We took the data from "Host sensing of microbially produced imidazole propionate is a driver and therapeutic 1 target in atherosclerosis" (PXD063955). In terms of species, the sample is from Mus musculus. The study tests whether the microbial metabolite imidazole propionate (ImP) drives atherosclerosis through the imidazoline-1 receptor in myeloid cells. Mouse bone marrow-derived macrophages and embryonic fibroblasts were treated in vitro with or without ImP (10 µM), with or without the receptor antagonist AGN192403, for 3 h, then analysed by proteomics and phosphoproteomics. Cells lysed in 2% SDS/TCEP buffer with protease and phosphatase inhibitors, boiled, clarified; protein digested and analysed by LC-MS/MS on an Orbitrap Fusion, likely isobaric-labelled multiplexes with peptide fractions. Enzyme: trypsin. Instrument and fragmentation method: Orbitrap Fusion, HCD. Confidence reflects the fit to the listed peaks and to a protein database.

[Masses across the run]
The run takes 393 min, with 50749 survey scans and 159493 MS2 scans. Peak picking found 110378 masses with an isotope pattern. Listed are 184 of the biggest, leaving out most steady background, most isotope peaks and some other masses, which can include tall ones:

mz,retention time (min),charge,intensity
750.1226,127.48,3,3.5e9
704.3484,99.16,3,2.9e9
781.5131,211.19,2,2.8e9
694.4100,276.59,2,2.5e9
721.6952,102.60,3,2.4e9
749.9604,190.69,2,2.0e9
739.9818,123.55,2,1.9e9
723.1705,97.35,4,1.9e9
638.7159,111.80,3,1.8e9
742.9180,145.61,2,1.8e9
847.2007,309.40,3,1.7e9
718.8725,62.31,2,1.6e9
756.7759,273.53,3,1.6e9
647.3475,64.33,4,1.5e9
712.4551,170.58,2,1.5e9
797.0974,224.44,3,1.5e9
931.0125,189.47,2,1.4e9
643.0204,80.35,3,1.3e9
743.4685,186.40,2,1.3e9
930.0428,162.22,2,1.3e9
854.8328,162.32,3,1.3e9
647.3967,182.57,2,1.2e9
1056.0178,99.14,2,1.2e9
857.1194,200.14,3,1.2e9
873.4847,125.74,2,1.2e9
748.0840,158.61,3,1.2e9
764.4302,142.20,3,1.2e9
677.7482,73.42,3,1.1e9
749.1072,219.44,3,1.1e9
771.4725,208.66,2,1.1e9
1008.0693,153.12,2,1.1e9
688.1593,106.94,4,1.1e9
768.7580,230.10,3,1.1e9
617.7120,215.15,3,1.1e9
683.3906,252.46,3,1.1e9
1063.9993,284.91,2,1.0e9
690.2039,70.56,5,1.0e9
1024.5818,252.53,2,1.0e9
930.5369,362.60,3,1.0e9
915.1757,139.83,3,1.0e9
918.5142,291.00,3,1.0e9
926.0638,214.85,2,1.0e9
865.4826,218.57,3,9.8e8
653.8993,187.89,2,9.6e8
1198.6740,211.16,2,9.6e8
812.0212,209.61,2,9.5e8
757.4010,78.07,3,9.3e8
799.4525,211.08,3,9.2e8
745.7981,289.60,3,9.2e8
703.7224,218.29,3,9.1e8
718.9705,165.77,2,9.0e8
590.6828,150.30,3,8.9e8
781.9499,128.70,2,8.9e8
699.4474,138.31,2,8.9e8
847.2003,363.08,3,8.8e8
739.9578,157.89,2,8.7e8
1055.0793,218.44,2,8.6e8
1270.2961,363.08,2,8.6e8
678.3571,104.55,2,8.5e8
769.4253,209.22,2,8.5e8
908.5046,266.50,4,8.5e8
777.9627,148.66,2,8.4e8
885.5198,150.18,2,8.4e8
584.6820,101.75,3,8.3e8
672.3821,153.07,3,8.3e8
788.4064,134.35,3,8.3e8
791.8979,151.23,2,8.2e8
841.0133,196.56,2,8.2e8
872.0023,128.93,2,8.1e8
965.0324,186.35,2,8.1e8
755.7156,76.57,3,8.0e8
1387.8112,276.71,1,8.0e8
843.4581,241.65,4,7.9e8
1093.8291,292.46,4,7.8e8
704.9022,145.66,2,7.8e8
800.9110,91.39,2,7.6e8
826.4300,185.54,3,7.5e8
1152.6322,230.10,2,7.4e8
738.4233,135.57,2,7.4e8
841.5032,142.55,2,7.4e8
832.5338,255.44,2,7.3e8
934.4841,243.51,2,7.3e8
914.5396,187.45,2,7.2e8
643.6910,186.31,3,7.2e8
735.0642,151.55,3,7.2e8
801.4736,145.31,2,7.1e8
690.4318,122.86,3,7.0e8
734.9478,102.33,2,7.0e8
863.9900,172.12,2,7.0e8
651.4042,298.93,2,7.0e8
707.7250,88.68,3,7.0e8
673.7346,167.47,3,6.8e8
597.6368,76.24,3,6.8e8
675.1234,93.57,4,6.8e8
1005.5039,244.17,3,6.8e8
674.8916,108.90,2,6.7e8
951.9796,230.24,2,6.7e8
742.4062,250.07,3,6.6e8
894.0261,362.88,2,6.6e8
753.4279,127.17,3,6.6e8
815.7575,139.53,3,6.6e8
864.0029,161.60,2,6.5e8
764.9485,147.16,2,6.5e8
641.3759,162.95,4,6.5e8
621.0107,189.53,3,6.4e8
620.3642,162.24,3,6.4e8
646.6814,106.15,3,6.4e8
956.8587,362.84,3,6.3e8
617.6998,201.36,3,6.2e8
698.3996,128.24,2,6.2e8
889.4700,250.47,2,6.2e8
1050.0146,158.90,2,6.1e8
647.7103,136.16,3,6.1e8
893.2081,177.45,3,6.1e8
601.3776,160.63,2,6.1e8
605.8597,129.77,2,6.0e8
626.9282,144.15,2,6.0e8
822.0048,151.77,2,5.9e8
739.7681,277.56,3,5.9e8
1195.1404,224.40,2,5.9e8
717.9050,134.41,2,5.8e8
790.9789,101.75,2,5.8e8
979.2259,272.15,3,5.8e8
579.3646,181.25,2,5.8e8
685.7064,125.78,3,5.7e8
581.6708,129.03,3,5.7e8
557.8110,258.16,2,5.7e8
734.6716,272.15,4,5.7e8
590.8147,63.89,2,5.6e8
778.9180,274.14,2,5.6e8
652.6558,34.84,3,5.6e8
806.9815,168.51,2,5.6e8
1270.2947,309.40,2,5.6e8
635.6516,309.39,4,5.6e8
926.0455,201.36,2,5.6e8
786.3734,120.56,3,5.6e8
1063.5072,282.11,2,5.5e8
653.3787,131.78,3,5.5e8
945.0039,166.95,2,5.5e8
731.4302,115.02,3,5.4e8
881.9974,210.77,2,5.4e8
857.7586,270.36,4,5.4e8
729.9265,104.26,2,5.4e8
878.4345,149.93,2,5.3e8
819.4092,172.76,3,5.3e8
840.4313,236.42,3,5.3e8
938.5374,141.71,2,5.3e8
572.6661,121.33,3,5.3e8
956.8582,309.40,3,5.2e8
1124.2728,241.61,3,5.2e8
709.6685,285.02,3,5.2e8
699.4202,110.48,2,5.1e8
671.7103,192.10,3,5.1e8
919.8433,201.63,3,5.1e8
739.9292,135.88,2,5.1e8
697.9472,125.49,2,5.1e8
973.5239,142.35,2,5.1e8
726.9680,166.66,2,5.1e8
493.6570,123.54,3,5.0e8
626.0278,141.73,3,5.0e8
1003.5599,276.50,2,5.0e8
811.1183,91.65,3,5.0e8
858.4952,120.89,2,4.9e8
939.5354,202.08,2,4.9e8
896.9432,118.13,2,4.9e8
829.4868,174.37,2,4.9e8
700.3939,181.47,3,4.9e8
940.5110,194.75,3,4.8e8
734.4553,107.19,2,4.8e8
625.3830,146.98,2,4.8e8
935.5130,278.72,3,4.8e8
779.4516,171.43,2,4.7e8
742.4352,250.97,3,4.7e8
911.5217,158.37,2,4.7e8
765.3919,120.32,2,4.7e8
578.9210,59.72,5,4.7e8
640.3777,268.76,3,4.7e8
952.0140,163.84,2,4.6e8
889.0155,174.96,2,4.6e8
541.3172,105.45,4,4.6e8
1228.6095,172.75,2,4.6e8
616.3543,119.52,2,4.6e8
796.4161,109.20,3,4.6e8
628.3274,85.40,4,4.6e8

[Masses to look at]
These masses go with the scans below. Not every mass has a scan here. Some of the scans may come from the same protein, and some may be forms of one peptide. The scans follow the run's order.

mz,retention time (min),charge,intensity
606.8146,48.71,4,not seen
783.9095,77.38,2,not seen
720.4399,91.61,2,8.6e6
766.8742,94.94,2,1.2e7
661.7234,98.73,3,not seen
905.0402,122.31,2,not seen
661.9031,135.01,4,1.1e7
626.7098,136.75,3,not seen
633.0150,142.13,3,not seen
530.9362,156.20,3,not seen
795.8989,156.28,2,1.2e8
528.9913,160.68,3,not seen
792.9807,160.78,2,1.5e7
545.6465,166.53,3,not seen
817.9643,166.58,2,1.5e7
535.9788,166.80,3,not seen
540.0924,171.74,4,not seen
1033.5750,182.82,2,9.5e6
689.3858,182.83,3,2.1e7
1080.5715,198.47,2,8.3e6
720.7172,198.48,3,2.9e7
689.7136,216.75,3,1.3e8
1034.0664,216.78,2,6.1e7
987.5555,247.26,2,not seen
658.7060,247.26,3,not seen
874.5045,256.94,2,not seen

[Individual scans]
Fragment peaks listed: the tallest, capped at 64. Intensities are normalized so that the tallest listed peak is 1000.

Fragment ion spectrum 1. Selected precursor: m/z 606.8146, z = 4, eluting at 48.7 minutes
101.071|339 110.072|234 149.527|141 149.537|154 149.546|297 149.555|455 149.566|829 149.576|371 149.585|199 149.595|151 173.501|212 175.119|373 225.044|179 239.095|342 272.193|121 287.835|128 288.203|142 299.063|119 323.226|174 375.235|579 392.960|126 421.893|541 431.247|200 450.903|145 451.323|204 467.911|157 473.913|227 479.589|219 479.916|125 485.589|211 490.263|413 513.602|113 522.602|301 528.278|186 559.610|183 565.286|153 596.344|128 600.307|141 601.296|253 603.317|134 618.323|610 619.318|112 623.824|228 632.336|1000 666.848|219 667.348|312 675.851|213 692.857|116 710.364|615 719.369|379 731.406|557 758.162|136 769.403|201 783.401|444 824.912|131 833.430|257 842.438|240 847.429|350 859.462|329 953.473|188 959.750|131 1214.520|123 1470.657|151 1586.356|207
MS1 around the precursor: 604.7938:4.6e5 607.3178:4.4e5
Annotated peaks: y1+ at 175.119, y2+ at 288.203, y3+ at 375.235, y4+ at 490.263, y5+ at 618.323, y6+ at 731.406, y7+ at 859.462, b4++ at 431.247, b4+++ at 287.835, b8++ at 632.336, b8+++ at 421.893, b9++ at 675.851, b9+++ at 450.903, b10++ at 719.369, b10+++ at 479.916, b11++ at 783.401, b11+++ at 522.602, b12++ at 847.429, b12+++ at 565.286, y5-H2O+ at 600.307, y5-NH3+ at 601.296, y7-NH3+ at 842.438, b8-NH3++ at 623.824, b9-H2O++ at 666.848, b10-H2O++ at 710.364, Q immonium at 101.071, b9-H2O++ isotope at 667.348
Call: [TMTpro]-RREDSLSDSSQQLQDSLR - 0.99
Source protein: ELKS/Rab6-interacting/CAST family member 1 (Erc1, Q99MI1)

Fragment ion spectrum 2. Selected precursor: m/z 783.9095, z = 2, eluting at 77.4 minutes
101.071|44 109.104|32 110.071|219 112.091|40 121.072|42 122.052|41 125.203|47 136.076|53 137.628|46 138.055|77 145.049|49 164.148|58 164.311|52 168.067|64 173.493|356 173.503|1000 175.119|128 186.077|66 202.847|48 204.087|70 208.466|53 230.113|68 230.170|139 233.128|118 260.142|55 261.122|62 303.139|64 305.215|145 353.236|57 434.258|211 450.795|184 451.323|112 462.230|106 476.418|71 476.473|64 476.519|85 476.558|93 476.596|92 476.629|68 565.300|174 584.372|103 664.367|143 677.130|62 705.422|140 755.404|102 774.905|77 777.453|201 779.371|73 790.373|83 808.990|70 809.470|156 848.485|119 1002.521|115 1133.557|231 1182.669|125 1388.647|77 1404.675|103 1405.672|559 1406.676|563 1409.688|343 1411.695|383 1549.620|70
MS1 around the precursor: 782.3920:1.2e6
Annotated peaks: y1+ at 175.119, y4+ at 462.230, y7+ at 790.373, y9+ at 1002.521, y10+ at 1133.557, b1+ at 434.258, b2+ at 565.300, b3+ at 664.367, b4+ at 777.453, b5+ at 848.485, precursor-H2O++ at 774.905, Q immonium at 101.071, tag ion at 305.215
Call: [TMTpro]-EMVLAQEESAR - 0.99
Source protein: ELKS/Rab6-interacting/CAST family member 1 (Erc1, Q99MI1)

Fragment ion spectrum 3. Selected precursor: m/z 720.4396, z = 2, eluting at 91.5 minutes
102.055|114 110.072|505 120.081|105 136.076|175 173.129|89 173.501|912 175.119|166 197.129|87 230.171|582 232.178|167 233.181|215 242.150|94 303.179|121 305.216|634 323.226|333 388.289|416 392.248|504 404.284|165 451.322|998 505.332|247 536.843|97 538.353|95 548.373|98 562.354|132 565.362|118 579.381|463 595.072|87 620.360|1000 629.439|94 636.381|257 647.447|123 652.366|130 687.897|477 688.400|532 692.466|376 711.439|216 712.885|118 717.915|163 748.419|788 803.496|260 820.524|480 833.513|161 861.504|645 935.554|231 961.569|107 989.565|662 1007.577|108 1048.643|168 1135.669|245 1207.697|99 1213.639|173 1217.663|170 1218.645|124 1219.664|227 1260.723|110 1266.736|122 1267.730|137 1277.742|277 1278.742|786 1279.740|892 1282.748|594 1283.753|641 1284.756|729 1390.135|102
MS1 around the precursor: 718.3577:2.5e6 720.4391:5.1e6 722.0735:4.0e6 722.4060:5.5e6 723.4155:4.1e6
Annotated peaks: y1+ at 451.322, y3+ at 579.381, y4+ at 692.466, y6+ at 820.524, y7+ at 935.554, b1+ at 404.284, b2+ at 505.332, b3+ at 620.360, b5+ at 748.419, b6+ at 861.504, b8+ at 989.565, y3-NH3+ at 562.354, y6-NH3+ at 803.496, a6+ at 833.513, a8+ at 961.569, precursor-H2O++ at 711.439, internal AGL at 242.150, tag ion at 305.216
Call: [TMTpro]-VTDAGLAGK[TMTpro] - 0.40 or [TMTpro]-SIDQQIK[TMTpro] - 0.35

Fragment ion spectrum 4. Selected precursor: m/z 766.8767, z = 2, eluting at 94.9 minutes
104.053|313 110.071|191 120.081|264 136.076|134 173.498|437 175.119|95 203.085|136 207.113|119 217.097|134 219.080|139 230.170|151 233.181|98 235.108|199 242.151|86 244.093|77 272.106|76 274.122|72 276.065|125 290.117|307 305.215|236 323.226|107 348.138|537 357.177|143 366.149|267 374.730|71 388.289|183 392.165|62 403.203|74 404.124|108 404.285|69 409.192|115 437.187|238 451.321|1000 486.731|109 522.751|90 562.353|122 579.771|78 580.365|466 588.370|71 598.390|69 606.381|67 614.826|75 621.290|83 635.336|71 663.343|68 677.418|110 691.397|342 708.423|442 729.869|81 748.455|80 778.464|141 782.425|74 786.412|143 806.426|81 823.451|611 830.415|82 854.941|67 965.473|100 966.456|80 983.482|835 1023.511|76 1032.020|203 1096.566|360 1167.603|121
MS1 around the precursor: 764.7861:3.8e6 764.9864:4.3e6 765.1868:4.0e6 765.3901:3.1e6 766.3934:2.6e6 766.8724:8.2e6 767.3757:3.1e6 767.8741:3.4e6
Annotated peaks: y1+ at 451.321, y2+ at 580.365, y3+ at 708.423, y4+ at 823.451, y5+ at 983.482, y6+ at 1096.566, y7+ at 1167.603, b2+ at 235.108, b3+ at 366.149, b4+ at 437.187, y2-H2O+ at 562.353, y3-NH3+ at 691.397, y4-NH3+ at 806.426, y5-H2O+ at 965.473, y5-NH3+ at 966.456, b2-H2O+ at 217.097, b3-H2O+ at 348.138, a2+ at 207.113, a4+ at 409.192, internal MA at 203.085, internal SM at 219.080, internal DQ at 244.093, internal SMA-H2O at 272.106, internal LC[Carbamidomethyl] at 274.122, internal C[Carbamidomethyl]D at 276.065, internal SMA at 290.117, internal SMAL at 403.203, internal C[Carbamidomethyl]DQ at 404.124, M immonium at 104.053, F immonium at 120.081, tag ion at 305.215
Call: FSMALC[Carbamidomethyl]DQEK[TMTpro] - 0.99
Source protein: Cytosolic phospholipase A2 (Pla2g4a, P47713)

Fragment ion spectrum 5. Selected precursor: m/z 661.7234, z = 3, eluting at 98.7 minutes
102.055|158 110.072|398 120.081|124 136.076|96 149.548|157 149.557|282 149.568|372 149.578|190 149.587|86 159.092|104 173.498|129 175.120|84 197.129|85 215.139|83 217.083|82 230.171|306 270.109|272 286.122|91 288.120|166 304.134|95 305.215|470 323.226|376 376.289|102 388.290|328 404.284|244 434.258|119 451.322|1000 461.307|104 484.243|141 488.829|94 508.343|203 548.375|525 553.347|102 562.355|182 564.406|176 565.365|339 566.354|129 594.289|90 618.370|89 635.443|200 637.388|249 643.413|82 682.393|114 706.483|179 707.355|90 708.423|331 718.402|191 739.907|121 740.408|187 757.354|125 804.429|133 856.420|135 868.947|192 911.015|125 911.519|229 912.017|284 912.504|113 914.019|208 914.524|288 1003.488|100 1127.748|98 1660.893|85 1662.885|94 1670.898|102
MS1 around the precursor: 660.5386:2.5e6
Annotated peaks: y1+ at 451.322, y2+ at 548.375, y4+ at 1127.748, b1+ at 434.258, b2+ at 594.289, b3+ at 757.354, b4+ at 856.420, b5+ at 1003.488, b6++ at 718.402, E immonium at 102.055, F immonium at 120.081, Y immonium at 136.076, tag ion at 305.215
Call: [TMTpro]-EC[Carbamidomethyl]YVFK[TMTpro]PK[TMTpro] - 0.99
Source protein: Cytosolic phospholipase A2 (Pla2g4a, P47713)

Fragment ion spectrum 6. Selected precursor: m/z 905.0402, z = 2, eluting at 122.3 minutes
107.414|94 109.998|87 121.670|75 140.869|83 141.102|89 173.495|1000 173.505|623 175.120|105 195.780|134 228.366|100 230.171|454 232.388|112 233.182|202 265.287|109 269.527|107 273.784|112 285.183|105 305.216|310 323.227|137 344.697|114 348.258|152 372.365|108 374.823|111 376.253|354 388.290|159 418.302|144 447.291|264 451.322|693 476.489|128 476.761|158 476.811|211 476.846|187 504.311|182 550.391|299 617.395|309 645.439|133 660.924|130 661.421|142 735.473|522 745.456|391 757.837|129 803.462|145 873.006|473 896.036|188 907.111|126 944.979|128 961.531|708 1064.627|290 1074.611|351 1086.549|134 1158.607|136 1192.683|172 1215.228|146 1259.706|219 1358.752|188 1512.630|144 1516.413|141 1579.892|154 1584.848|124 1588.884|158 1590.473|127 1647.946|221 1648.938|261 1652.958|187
Annotated peaks: y1+ at 451.322, y2+ at 550.391, y4+ at 735.473, y7+ at 1064.627, y8+ at 1192.683, b1+ at 376.253, b2+ at 447.291, b3+ at 504.311, b4+ at 617.395, b5+ at 745.456, b7+ at 961.531, b8+ at 1074.611, b10+ at 1259.706, b11+ at 1358.752, y3-NH3+ at 661.421, a1+ at 348.258, precursor-H2O++ at 896.036, tag ion at 305.216
Call: [TMTpro]-AAGLQSEIGQVK[TMTpro] - 0.99
Source protein: ELKS/Rab6-interacting/CAST family member 1 (Erc1, Q99MI1)

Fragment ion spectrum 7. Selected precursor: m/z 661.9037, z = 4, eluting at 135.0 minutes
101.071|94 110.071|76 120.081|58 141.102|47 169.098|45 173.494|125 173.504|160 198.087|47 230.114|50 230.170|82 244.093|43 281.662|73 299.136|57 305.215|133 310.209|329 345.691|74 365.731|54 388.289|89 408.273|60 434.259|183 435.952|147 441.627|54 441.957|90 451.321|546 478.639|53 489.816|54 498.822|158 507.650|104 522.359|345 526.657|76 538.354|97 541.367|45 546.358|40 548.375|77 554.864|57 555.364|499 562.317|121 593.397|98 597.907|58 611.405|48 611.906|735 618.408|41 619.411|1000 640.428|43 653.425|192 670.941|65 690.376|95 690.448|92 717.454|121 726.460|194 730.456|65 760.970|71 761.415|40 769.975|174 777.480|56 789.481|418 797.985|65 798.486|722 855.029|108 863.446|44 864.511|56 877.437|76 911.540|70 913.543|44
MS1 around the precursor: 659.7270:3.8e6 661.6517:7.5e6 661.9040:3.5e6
Annotated peaks: -
Call: no reliable match

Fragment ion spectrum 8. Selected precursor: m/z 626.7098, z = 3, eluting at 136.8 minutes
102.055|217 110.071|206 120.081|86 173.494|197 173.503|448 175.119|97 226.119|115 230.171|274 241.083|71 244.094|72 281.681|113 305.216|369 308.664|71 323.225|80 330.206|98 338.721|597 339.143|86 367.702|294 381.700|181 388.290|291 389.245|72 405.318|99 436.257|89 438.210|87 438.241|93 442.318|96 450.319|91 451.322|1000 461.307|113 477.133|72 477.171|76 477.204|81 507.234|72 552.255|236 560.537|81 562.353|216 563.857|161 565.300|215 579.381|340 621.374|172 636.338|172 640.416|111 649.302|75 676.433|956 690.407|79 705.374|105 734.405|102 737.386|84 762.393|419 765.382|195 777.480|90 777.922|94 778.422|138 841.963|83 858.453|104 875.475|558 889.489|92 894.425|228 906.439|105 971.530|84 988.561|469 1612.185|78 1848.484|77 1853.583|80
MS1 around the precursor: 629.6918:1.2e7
Annotated peaks: y1+ at 451.322, y2+ at 579.381, y3+ at 676.433, y3++ at 338.721, y4+ at 777.480, y4++ at 389.245, b4+ at 438.210, b5+ at 552.255, b6+ at 649.302, b7+ at 762.393, b7++ at 381.700, b8+ at 875.475, b8++ at 438.241, b9+ at 988.561, y2-NH3+ at 562.353, y2-NH3++ at 281.681, y3-NH3++ at 330.206, b8-NH3+ at 858.453, b9-NH3+ at 971.530, internal PQ at 226.119, internal SHN at 339.143, H immonium at 110.071, tag ion at 305.216
Call: NVSHNPLLLLTPQK[TMTpro] - 0.99
Source protein: Cytosolic phospholipase A2 (Pla2g4a, P47713)

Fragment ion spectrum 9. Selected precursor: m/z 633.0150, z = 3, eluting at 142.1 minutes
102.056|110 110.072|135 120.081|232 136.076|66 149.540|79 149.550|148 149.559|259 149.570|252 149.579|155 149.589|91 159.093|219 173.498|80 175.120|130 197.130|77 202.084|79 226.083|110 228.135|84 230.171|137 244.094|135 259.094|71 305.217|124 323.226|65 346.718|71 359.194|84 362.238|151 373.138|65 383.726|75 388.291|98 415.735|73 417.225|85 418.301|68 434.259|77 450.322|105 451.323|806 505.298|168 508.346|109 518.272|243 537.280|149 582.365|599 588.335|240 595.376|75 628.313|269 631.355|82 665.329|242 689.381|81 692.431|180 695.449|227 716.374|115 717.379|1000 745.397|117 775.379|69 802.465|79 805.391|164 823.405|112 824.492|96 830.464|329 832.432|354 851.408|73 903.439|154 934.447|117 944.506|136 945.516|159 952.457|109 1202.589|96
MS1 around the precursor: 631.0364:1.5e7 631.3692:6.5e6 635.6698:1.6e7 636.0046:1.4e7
Annotated peaks: y1+ at 451.323, y2+ at 582.365, y3+ at 695.449, y4+ at 824.492, b1+ at 362.238, b3+ at 588.335, b4+ at 717.379, b5+ at 830.464, b6+ at 944.506, b8+ at 1202.589, a4+ at 689.381, a5+ at 802.465, internal NEE at 373.138, E immonium at 102.056, tag ion at 305.217
Call: [TMTpro]-GPEEINEELMK[TMTpro] - 0.99
Source protein: Cytosolic phospholipase A2 (Pla2g4a, P47713)
Probable second peptide in the scan: [TMTpro]-EAC[Carbamidomethyl]WTISNITAGNR (3+), giving y1+ at 175.120, y4+ at 417.225, b2+ at 505.298, y5+ at 518.272, y6+ at 631.355, b3+ at 665.329, y7+ at 745.397, y8+ at 832.432, b4+ at 851.408, y9+ at 945.516, b5+ at 952.457

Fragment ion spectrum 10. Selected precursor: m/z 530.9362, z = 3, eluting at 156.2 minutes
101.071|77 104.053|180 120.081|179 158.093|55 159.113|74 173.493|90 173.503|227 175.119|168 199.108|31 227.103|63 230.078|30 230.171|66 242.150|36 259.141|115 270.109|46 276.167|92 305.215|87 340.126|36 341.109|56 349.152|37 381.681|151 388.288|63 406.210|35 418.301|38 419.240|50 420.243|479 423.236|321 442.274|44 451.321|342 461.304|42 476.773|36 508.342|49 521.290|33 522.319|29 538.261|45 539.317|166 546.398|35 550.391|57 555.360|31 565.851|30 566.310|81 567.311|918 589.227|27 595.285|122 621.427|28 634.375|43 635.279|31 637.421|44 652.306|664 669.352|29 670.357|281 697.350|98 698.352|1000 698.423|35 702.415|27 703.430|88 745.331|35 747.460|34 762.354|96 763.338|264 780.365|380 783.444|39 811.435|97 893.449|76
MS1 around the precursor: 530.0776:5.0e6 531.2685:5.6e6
Annotated peaks: y1+ at 175.119, y2+ at 276.167, y3+ at 423.236, y4+ at 538.261, y5+ at 595.285, y6+ at 652.306, y7+ at 780.365, y8+ at 893.449, b1+ at 420.243, b2+ at 567.311, b3+ at 698.352, b4+ at 811.435, y1-NH3+ at 158.093, y2-NH3+ at 259.141, y3-NH3+ at 406.210, y6-NH3+ at 635.279, y7-H2O+ at 762.354, y7-NH3+ at 763.338, y7-H2O++ at 381.681, a2+ at 539.317, a3+ at 670.357, a4+ at 783.444, internal GGD at 230.078, internal IQ at 242.150, Q immonium at 101.071, M immonium at 104.053, F immonium at 120.081, tag ion at 305.215
Call: [TMTpro]-DFMIQGGDFTR - 0.99
Source protein: Peptidyl-prolyl cis-trans isomerase B (Ppib, P24369)

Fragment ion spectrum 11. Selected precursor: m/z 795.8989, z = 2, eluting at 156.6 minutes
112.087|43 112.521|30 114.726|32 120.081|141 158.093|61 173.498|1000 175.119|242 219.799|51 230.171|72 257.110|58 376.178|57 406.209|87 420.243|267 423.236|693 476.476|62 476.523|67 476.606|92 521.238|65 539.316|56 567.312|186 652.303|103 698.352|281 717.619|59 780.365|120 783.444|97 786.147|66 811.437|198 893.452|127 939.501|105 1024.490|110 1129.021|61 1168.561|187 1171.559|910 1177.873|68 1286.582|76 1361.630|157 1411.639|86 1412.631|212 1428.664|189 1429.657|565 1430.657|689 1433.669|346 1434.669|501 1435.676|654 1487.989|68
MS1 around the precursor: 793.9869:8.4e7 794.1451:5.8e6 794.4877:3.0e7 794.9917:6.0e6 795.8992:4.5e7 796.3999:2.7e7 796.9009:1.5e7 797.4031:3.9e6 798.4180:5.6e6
Same neutral mass as scan 10, in a different charge state and at about the same time. The peaks in common include scan 10's b2+, b3+, b4+, y1+, y3+, y6+, y7+ and y8+.
Annotated peaks: y1+ at 175.119, y3+ at 423.236, y6+ at 652.303, y7+ at 780.365, y8+ at 893.452, y9+ at 1024.490, y10+ at 1171.559, b1+ at 420.243, b2+ at 567.312, b3+ at 698.352, b4+ at 811.437, b5+ at 939.501, b8+ at 1168.561, y1-NH3+ at 158.093, y3-NH3+ at 406.209, y4-NH3+ at 521.238, a2+ at 539.316, a4+ at 783.444, R-NH3 immonium at 112.087, F immonium at 120.081
Call: [TMTpro]-DFMIQGGDFTR - 0.99
Source protein: Peptidyl-prolyl cis-trans isomerase B (Ppib, P24369)

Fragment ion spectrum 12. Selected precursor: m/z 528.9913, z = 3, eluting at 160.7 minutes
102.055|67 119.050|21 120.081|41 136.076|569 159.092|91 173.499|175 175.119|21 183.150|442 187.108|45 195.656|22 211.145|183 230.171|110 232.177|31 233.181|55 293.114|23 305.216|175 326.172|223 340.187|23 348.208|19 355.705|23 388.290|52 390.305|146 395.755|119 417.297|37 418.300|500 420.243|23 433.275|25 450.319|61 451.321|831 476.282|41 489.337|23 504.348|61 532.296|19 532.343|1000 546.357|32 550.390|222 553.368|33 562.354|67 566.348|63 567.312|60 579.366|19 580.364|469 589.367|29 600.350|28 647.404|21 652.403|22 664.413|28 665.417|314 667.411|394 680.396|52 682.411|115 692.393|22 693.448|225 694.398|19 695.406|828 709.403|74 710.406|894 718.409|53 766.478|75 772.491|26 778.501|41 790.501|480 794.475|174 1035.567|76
Annotated peaks: y1+ at 451.321, y2+ at 550.390, y3+ at 665.417, y4+ at 778.501, b1+ at 418.300, b3+ at 710.406, b6+ at 1035.567, y3-H2O+ at 647.404, b3-H2O+ at 692.393, a1+ at 390.305, a2+ at 553.368, a3+ at 682.411, internal PLD at 326.172, internal EPL at 340.187, E immonium at 102.055, Y immonium at 136.076, tag ion at 305.216
Call: [TMTpro]-IYEPLDVK[TMTpro] - 0.90
Source protein: Cytosolic phospholipase A2 (Pla2g4a, P47713)
Probable second peptide in the scan: [TMTpro]-LNYVPLEK[TMTpro] (3+), giving b2+ at 532.343, y2+ at 580.364, y3+ at 693.448, b3+ at 695.406, y4+ at 790.501, b4+ at 794.475

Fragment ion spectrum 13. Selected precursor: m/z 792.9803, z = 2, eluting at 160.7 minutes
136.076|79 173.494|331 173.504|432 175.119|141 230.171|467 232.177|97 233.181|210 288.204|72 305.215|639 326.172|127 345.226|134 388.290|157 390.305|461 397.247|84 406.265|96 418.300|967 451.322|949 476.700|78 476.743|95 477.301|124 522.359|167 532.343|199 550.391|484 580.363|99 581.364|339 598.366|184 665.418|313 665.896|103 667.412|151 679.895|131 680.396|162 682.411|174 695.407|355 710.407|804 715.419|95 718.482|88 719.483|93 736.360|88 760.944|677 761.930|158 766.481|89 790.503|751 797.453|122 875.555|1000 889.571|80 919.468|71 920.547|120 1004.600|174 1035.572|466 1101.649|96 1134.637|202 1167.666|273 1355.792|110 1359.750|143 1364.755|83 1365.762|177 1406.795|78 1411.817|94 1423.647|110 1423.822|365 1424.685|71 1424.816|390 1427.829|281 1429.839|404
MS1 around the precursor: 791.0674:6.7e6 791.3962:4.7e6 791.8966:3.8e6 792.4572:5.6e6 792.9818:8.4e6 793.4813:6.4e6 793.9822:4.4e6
The same neutral mass as scan 12, at another charge and at about the same time. Recurring here: scan 12's b1+, b3+, b6+, y1+, y2+ and y3+.
Annotated peaks: y1+ at 451.322, y2+ at 550.391, y3+ at 665.418, y5+ at 875.555, y6+ at 1004.600, y7+ at 1167.666, b1+ at 418.300, b2+ at 581.364, b3+ at 710.407, b5+ at 920.547, b6+ at 1035.572, b7+ at 1134.637, a1+ at 390.305, a3+ at 682.411, internal PLD at 326.172, Y immonium at 136.076, tag ion at 305.215
Call: [TMTpro]-IYEPLDVK[TMTpro] - 0.99
Source protein: Cytosolic phospholipase A2 (Pla2g4a, P47713)

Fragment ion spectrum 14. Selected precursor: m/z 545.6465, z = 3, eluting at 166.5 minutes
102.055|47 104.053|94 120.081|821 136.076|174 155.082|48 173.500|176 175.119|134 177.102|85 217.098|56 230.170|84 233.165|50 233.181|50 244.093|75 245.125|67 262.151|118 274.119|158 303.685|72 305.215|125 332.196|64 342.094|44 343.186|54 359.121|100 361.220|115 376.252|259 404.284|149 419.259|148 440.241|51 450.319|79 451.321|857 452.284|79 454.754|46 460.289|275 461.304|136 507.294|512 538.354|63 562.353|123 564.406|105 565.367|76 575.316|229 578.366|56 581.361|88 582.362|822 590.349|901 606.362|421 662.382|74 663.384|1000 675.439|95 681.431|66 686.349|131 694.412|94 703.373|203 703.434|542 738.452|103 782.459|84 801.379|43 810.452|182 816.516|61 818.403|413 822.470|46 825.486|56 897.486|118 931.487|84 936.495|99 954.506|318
Annotated peaks: y1+ at 451.321, y2+ at 582.362, y3+ at 681.431, y4+ at 738.452, y5+ at 825.486, b1+ at 376.252, b2+ at 507.294, b3+ at 606.362, b4+ at 663.384, b5+ at 810.452, b6+ at 897.486, b7+ at 954.506, y4-NH3++ at 361.220, b7-H2O+ at 936.495, a3+ at 578.366, a5+ at 782.459, M immonium at 104.053, F immonium at 120.081, tag ion at 305.215
Call: [TMTpro]-AMVGFSGVMK[TMTpro] - 0.99
Source protein: Cytosolic phospholipase A2 (Pla2g4a, P47713)

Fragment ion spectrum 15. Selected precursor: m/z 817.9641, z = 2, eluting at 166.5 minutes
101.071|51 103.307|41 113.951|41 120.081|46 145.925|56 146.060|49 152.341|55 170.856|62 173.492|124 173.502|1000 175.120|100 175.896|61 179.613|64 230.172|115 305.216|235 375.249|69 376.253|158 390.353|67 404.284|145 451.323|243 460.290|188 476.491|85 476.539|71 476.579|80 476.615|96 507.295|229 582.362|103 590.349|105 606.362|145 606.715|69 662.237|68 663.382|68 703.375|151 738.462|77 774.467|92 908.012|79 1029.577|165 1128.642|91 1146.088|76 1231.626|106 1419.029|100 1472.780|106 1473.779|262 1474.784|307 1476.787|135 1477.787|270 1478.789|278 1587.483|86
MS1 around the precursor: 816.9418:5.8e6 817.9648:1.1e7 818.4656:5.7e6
Same neutral mass as scan 14, in a different charge state and at about the same time. Shared peaks include that scan's b1+, b2+, b3+, b4+, y1+ and y2+.
Annotated peaks: y1+ at 451.323, y2+ at 582.362, y7+ at 1029.577, y8+ at 1128.642, b1+ at 376.253, b2+ at 507.295, b3+ at 606.362, b4+ at 663.382, F immonium at 120.081, tag ion at 305.216
Call: [TMTpro]-AMVGFSGVMK[TMTpro] - 0.99
Source protein: Cytosolic phospholipase A2 (Pla2g4a, P47713)

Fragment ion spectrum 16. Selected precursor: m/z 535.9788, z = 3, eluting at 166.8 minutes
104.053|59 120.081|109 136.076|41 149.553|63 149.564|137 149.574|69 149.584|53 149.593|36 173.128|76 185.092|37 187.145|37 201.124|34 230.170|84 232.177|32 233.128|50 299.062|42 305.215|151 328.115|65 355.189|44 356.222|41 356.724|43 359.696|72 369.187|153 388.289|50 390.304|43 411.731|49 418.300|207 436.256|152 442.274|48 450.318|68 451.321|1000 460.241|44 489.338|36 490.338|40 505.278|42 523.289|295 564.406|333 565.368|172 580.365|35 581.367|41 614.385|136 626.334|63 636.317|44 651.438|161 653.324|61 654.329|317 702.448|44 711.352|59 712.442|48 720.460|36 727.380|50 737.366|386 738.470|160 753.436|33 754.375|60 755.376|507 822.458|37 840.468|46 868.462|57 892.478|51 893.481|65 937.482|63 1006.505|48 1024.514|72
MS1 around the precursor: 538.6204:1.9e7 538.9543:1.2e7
Annotated peaks: y1+ at 451.321, y2+ at 564.406, y3+ at 651.438, y4+ at 738.470, b1+ at 436.256, b2+ at 523.289, b3+ at 654.329, b4+ at 755.376, b5+ at 868.462, y4-H2O+ at 720.460, b2-H2O+ at 505.278, b3-H2O+ at 636.317, b4-H2O+ at 737.366, b6-H2O+ at 937.482, b7-H2O+ at 1024.514, a3+ at 626.334, a4+ at 727.380, a5+ at 840.468, internal LS-CO at 173.128, internal LS at 201.124, M immonium at 104.053, tag ion at 305.215
Call: [TMTpro]-MSMTLSSLK[TMTpro] - 0.99
Source protein: Cytosolic phospholipase A2 (Pla2g4a, P47713)

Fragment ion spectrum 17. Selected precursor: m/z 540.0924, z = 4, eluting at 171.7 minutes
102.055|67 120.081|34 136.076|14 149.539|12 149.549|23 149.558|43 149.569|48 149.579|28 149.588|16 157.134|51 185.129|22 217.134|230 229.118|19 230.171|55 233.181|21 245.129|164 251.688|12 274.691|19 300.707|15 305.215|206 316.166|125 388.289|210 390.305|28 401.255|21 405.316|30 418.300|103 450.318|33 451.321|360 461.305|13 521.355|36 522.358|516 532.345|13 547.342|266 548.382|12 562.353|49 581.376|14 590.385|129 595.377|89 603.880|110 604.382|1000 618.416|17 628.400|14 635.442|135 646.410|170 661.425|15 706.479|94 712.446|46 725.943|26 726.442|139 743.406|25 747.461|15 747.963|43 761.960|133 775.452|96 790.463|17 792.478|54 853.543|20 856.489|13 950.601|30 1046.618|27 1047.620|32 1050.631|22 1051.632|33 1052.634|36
Annotated peaks: y1+ at 451.321, y2+ at 522.358, y3+ at 635.442, y4+ at 706.479, y5+ at 853.543, y6+ at 950.601, b1+ at 418.300, b2+ at 547.342, b3+ at 646.410, b4+ at 775.452, b5++ at 604.382, b7++ at 726.442, b8++ at 761.960, y8-NH3++ at 747.963, b3-H2O+ at 628.400, b5-H2O++ at 595.377, a1+ at 390.305, a3+ at 618.416, a4+ at 747.461, internal AI-CO at 157.134, internal AI at 185.129, internal PF-CO at 217.134, internal EV at 229.118, internal PF at 245.129, internal PFA at 316.166, internal EK[TMTpro] at 562.353, internal VEK[TMTpro] at 661.425, internal EVEK[TMTpro] at 790.463, E immonium at 102.055, F immonium at 120.081, tag ion at 305.215
Call: [TMTpro]-IEVEK[TMTpro]PFAIAK[TMTpro] - 0.99
Source protein: Peptidyl-prolyl cis-trans isomerase B (Ppib, P24369)

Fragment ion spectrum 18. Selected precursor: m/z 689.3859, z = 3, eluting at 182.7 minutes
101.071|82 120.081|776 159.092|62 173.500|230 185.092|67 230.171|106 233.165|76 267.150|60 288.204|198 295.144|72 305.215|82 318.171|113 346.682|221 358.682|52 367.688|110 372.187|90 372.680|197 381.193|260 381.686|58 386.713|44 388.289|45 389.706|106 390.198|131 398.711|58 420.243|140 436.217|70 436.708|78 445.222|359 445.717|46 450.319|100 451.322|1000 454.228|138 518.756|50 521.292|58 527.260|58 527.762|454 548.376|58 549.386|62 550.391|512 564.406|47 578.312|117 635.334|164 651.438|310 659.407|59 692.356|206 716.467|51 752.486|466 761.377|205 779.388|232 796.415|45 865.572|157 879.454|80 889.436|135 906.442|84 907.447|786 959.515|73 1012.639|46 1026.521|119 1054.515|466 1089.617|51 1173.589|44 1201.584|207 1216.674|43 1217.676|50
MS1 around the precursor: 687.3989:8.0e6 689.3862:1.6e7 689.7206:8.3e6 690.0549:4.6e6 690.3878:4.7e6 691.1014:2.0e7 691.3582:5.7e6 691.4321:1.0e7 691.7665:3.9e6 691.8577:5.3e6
Annotated peaks: y1+ at 451.322, y2+ at 550.391, y3+ at 651.438, y4+ at 752.486, y5+ at 865.572, y6+ at 1012.639, b1+ at 420.243, b2+ at 521.292, b3+ at 635.334, b4+ at 692.356, b5+ at 779.388, b6+ at 907.447, b7+ at 1054.515, b8+ at 1201.584, b5-H2O+ at 761.377, b6-H2O+ at 889.436, a6+ at 879.454, a7+ at 1026.521, a8+ at 1173.589, internal FF-CO at 267.150, internal FF at 295.144, Q immonium at 101.071, F immonium at 120.081, tag ion at 305.215
Call: [TMTpro]-DTNGSQFFITTVK[TMTpro] - 0.99
Source protein: Peptidyl-prolyl cis-trans isomerase B (Ppib, P24369)

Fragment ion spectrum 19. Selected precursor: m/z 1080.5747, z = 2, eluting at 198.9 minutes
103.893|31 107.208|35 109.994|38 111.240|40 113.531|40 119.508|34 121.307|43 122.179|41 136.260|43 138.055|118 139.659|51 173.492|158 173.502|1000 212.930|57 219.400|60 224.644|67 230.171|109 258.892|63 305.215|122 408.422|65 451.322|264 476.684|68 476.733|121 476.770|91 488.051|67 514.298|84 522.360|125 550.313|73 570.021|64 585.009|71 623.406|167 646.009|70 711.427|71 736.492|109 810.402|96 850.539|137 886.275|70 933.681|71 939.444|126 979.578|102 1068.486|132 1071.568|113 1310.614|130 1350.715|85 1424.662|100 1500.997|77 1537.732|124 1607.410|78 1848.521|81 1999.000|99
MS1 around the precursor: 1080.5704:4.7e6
Annotated peaks: y1+ at 451.322, y2+ at 522.360, y3+ at 623.406, y4+ at 736.492, y5+ at 850.539, y6+ at 979.578, b3+ at 550.313, b5+ at 810.402, b6+ at 939.444, b7+ at 1068.486, b9+ at 1310.614, b10+ at 1424.662, b11+ at 1537.732, precursor-H2O++ at 1071.568, tag ion at 305.215
Call: [TMTpro]-GSTMEEELENITAK[TMTpro] - 0.99
Source protein: Cytosolic phospholipase A2 (Pla2g4a, P47713)

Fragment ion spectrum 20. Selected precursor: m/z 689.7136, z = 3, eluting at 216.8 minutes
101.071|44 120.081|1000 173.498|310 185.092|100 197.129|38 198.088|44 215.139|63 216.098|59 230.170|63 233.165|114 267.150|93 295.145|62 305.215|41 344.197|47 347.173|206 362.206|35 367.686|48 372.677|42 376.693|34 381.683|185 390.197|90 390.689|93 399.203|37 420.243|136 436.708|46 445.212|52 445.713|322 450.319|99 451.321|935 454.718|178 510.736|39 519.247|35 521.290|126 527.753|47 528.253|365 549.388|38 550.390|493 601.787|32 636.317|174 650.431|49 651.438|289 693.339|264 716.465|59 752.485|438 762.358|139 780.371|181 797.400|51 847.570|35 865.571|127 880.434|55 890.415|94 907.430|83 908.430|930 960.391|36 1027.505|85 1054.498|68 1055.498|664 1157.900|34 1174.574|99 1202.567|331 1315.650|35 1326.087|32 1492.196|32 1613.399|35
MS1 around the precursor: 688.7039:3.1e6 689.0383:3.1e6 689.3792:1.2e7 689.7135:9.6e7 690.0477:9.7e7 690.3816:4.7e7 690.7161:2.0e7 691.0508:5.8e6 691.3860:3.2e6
Relative to scan 18, the neutral mass is about 0.98 Da heavier. Shared peaks include that scan's b1+, b2+, y1+, y2+, y3+, y4+ and y5+. Moved by the same mass: scan 18's b3+ to 636.317, b4+ to 693.339, b5+ to 780.371, b6+ to 908.430, b7+ to 1055.498.
Annotated peaks: y1+ at 451.321, y2+ at 550.390, y3+ at 651.438, y4+ at 752.485, y5+ at 865.571, b1+ at 420.243, b2+ at 521.290, b3+ at 636.317, b4+ at 693.339, b5+ at 780.371, b6+ at 908.430, b7+ at 1055.498, b8+ at 1202.567, b9+ at 1315.650, b5-H2O+ at 762.358, b6-H2O+ at 890.415, a6+ at 880.434, a7+ at 1027.505, a8+ at 1174.574, internal IT-H2O at 197.129, internal SQ-H2O at 198.088, internal IT at 215.139, internal SQ at 216.098, internal FF-CO at 267.150, internal FF at 295.145, internal FIT-H2O at 344.197, internal FIT at 362.206, Q immonium at 101.071, F immonium at 120.081, tag ion at 305.215
Call: [TMTpro]-DTN[Deamidated]GSQFFITTVK[TMTpro] - 0.99
Source protein: Peptidyl-prolyl cis-trans isomerase B (Ppib, P24369)

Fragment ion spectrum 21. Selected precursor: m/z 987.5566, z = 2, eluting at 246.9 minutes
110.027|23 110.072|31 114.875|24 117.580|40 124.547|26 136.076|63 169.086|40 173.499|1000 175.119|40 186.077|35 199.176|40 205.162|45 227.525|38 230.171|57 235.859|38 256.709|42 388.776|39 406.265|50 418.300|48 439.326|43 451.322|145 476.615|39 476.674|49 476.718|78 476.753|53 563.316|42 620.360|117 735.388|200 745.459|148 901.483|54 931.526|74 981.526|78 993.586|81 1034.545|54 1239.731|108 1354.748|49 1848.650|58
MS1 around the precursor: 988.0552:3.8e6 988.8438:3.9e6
Annotated peaks: y1+ at 451.322, y7+ at 993.586, y9+ at 1239.731, y10+ at 1354.748, b1+ at 406.265, b3+ at 620.360, b4+ at 735.388, b6+ at 981.526, b7-H2O+ at 1034.545
Call: [TMTpro]-TVDN[Deamidated]FVALATGEK[TMTpro] - 0.75
Source protein: Peptidyl-prolyl cis-trans isomerase B (Ppib, P24369), if the peptide is right

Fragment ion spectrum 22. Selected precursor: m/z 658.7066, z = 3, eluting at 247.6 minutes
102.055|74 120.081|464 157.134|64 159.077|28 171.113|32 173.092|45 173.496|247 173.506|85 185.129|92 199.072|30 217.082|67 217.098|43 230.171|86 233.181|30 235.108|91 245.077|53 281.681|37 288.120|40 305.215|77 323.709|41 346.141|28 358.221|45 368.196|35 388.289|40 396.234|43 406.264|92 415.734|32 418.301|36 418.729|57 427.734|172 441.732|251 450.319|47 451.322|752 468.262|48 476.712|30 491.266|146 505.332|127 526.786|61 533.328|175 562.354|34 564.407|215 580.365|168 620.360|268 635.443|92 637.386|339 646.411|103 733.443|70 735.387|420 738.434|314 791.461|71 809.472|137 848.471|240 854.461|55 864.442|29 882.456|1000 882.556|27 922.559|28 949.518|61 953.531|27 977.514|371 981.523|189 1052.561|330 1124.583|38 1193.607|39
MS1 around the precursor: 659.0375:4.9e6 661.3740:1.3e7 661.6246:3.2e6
Annotated peaks: y1+ at 451.322, y2+ at 580.365, y3+ at 637.386, y4+ at 738.434, y5+ at 809.472, y6+ at 922.559, b1+ at 406.264, b2+ at 505.332, b3+ at 620.360, b4+ at 735.387, b5+ at 882.456, b6+ at 981.523, b7+ at 1052.561, y2-H2O+ at 562.354, y2-H2O++ at 281.681, y5-H2O+ at 791.461, y5-H2O++ at 396.234, b5-H2O+ at 864.442, a5+ at 854.461, a6+ at 953.531, internal AL-CO at 157.134, internal TG at 159.077, internal VA at 171.113, internal AT at 173.092, internal AL at 185.129, internal TGE at 288.120, E immonium at 102.055, F immonium at 120.081, tag ion at 305.215
Call: [TMTpro]-TVDN[Deamidated]FVALATGEK[TMTpro] - 0.99
Source protein: Peptidyl-prolyl cis-trans isomerase B (Ppib, P24369)

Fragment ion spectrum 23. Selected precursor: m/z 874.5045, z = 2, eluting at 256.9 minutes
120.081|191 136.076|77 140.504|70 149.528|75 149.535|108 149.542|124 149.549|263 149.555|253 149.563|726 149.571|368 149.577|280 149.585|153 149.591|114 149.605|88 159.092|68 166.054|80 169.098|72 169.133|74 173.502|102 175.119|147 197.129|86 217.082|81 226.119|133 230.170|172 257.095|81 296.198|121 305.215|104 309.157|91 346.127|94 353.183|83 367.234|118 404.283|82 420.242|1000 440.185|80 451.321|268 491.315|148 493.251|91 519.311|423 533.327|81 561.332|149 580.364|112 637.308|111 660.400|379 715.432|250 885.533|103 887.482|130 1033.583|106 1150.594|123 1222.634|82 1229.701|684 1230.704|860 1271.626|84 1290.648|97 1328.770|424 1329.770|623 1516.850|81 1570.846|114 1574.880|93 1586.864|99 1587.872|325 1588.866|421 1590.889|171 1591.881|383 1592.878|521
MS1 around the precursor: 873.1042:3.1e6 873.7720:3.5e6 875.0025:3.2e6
Annotated peaks: y1+ at 175.119, y5+ at 493.251, y7+ at 637.308, y11+ at 1033.583, y13+ at 1229.701, y14+ at 1328.770, b1+ at 420.242, b2+ at 519.311, b4+ at 715.432, b6+ at 885.533, a2+ at 491.315, internal VPV at 296.198, internal PVVA at 367.234, F immonium at 120.081, tag ion at 305.215, y13+ isotope at 1230.704, y14+ isotope at 1329.770
Call: [TMTpro]-DVPVVAILGSGGGFR - 0.99
Source protein: Cytosolic phospholipase A2 (Pla2g4a, P47713)

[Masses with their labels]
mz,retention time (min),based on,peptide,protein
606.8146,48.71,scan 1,[TMTpro]-RREDSLSDSSQQLQDSLR,Erc1
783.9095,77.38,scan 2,[TMTpro]-EMVLAQEESAR,Erc1
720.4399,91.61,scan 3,[TMTpro]-VTDAGLAGK[TMTpro] (only a guess),-
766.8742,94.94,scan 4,FSMALC[Carbamidomethyl]DQEK[TMTpro],Pla2g4a
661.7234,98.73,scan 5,[TMTpro]-EC[Carbamidomethyl]YVFK[TMTpro]PK[TMTpro],Pla2g4a
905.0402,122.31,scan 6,[TMTpro]-AAGLQSEIGQVK[TMTpro],Erc1
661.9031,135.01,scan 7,no label,-
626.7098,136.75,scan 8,NVSHNPLLLLTPQK[TMTpro],Pla2g4a
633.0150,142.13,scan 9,[TMTpro]-GPEEINEELMK[TMTpro],Pla2g4a
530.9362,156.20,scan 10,[TMTpro]-DFMIQGGDFTR,Ppib
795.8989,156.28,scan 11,[TMTpro]-DFMIQGGDFTR,Ppib
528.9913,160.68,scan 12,[TMTpro]-IYEPLDVK[TMTpro],Pla2g4a
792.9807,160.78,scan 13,[TMTpro]-IYEPLDVK[TMTpro],Pla2g4a
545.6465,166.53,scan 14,[TMTpro]-AMVGFSGVMK[TMTpro],Pla2g4a
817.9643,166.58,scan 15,[TMTpro]-AMVGFSGVMK[TMTpro],Pla2g4a
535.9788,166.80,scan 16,[TMTpro]-MSMTLSSLK[TMTpro],Pla2g4a
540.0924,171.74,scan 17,[TMTpro]-IEVEK[TMTpro]PFAIAK[TMTpro],Ppib
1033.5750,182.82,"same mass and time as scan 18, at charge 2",[TMTpro]-DTNGSQFFITTVK[TMTpro],Ppib
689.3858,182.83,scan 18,[TMTpro]-DTNGSQFFITTVK[TMTpro],Ppib
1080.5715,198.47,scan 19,[TMTpro]-GSTMEEELENITAK[TMTpro],Pla2g4a
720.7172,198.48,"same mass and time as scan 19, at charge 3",[TMTpro]-GSTMEEELENITAK[TMTpro],Pla2g4a
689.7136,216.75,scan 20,[TMTpro]-DTN[Deamidated]GSQFFITTVK[TMTpro],Ppib
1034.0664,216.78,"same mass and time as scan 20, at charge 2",[TMTpro]-DTN[Deamidated]GSQFFITTVK[TMTpro],Ppib
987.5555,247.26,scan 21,[TMTpro]-TVDN[Deamidated]FVALATGEK[TMTpro] (uncertain),"Ppib, if the peptide is right"
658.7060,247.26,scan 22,[TMTpro]-TVDN[Deamidated]FVALATGEK[TMTpro],Ppib
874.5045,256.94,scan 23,[TMTpro]-DVPVVAILGSGGGFR,Pla2g4a

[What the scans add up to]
- Scans 1, 2 and 6: 3 peptides of ELKS/Rab6-interacting/CAST family member 1 (Erc1, Q99MI1). These scans cover residues 461-472, 820-837 and 861-871 of its 1120 residues.
- Scans 4, 5, 8, 9, 12, 13, 14, 15, 16, 19 and 23: 9 peptides of Cytosolic phospholipase A2 (Pla2g4a, P47713). These scans cover residues 146-155, 186-210, 247-271, 308-316, 414-427, 533-540 and 618-625 of its 748 residues.
- Scans 10, 11, 17, 18, 20 and 22: 4 peptides of Peptidyl-prolyl cis-trans isomerase B (Ppib, P24369). These scans cover residues 72-84, 99-109, 146-158 and 205-215 of its 216 residues. Scan 21 may belong here too.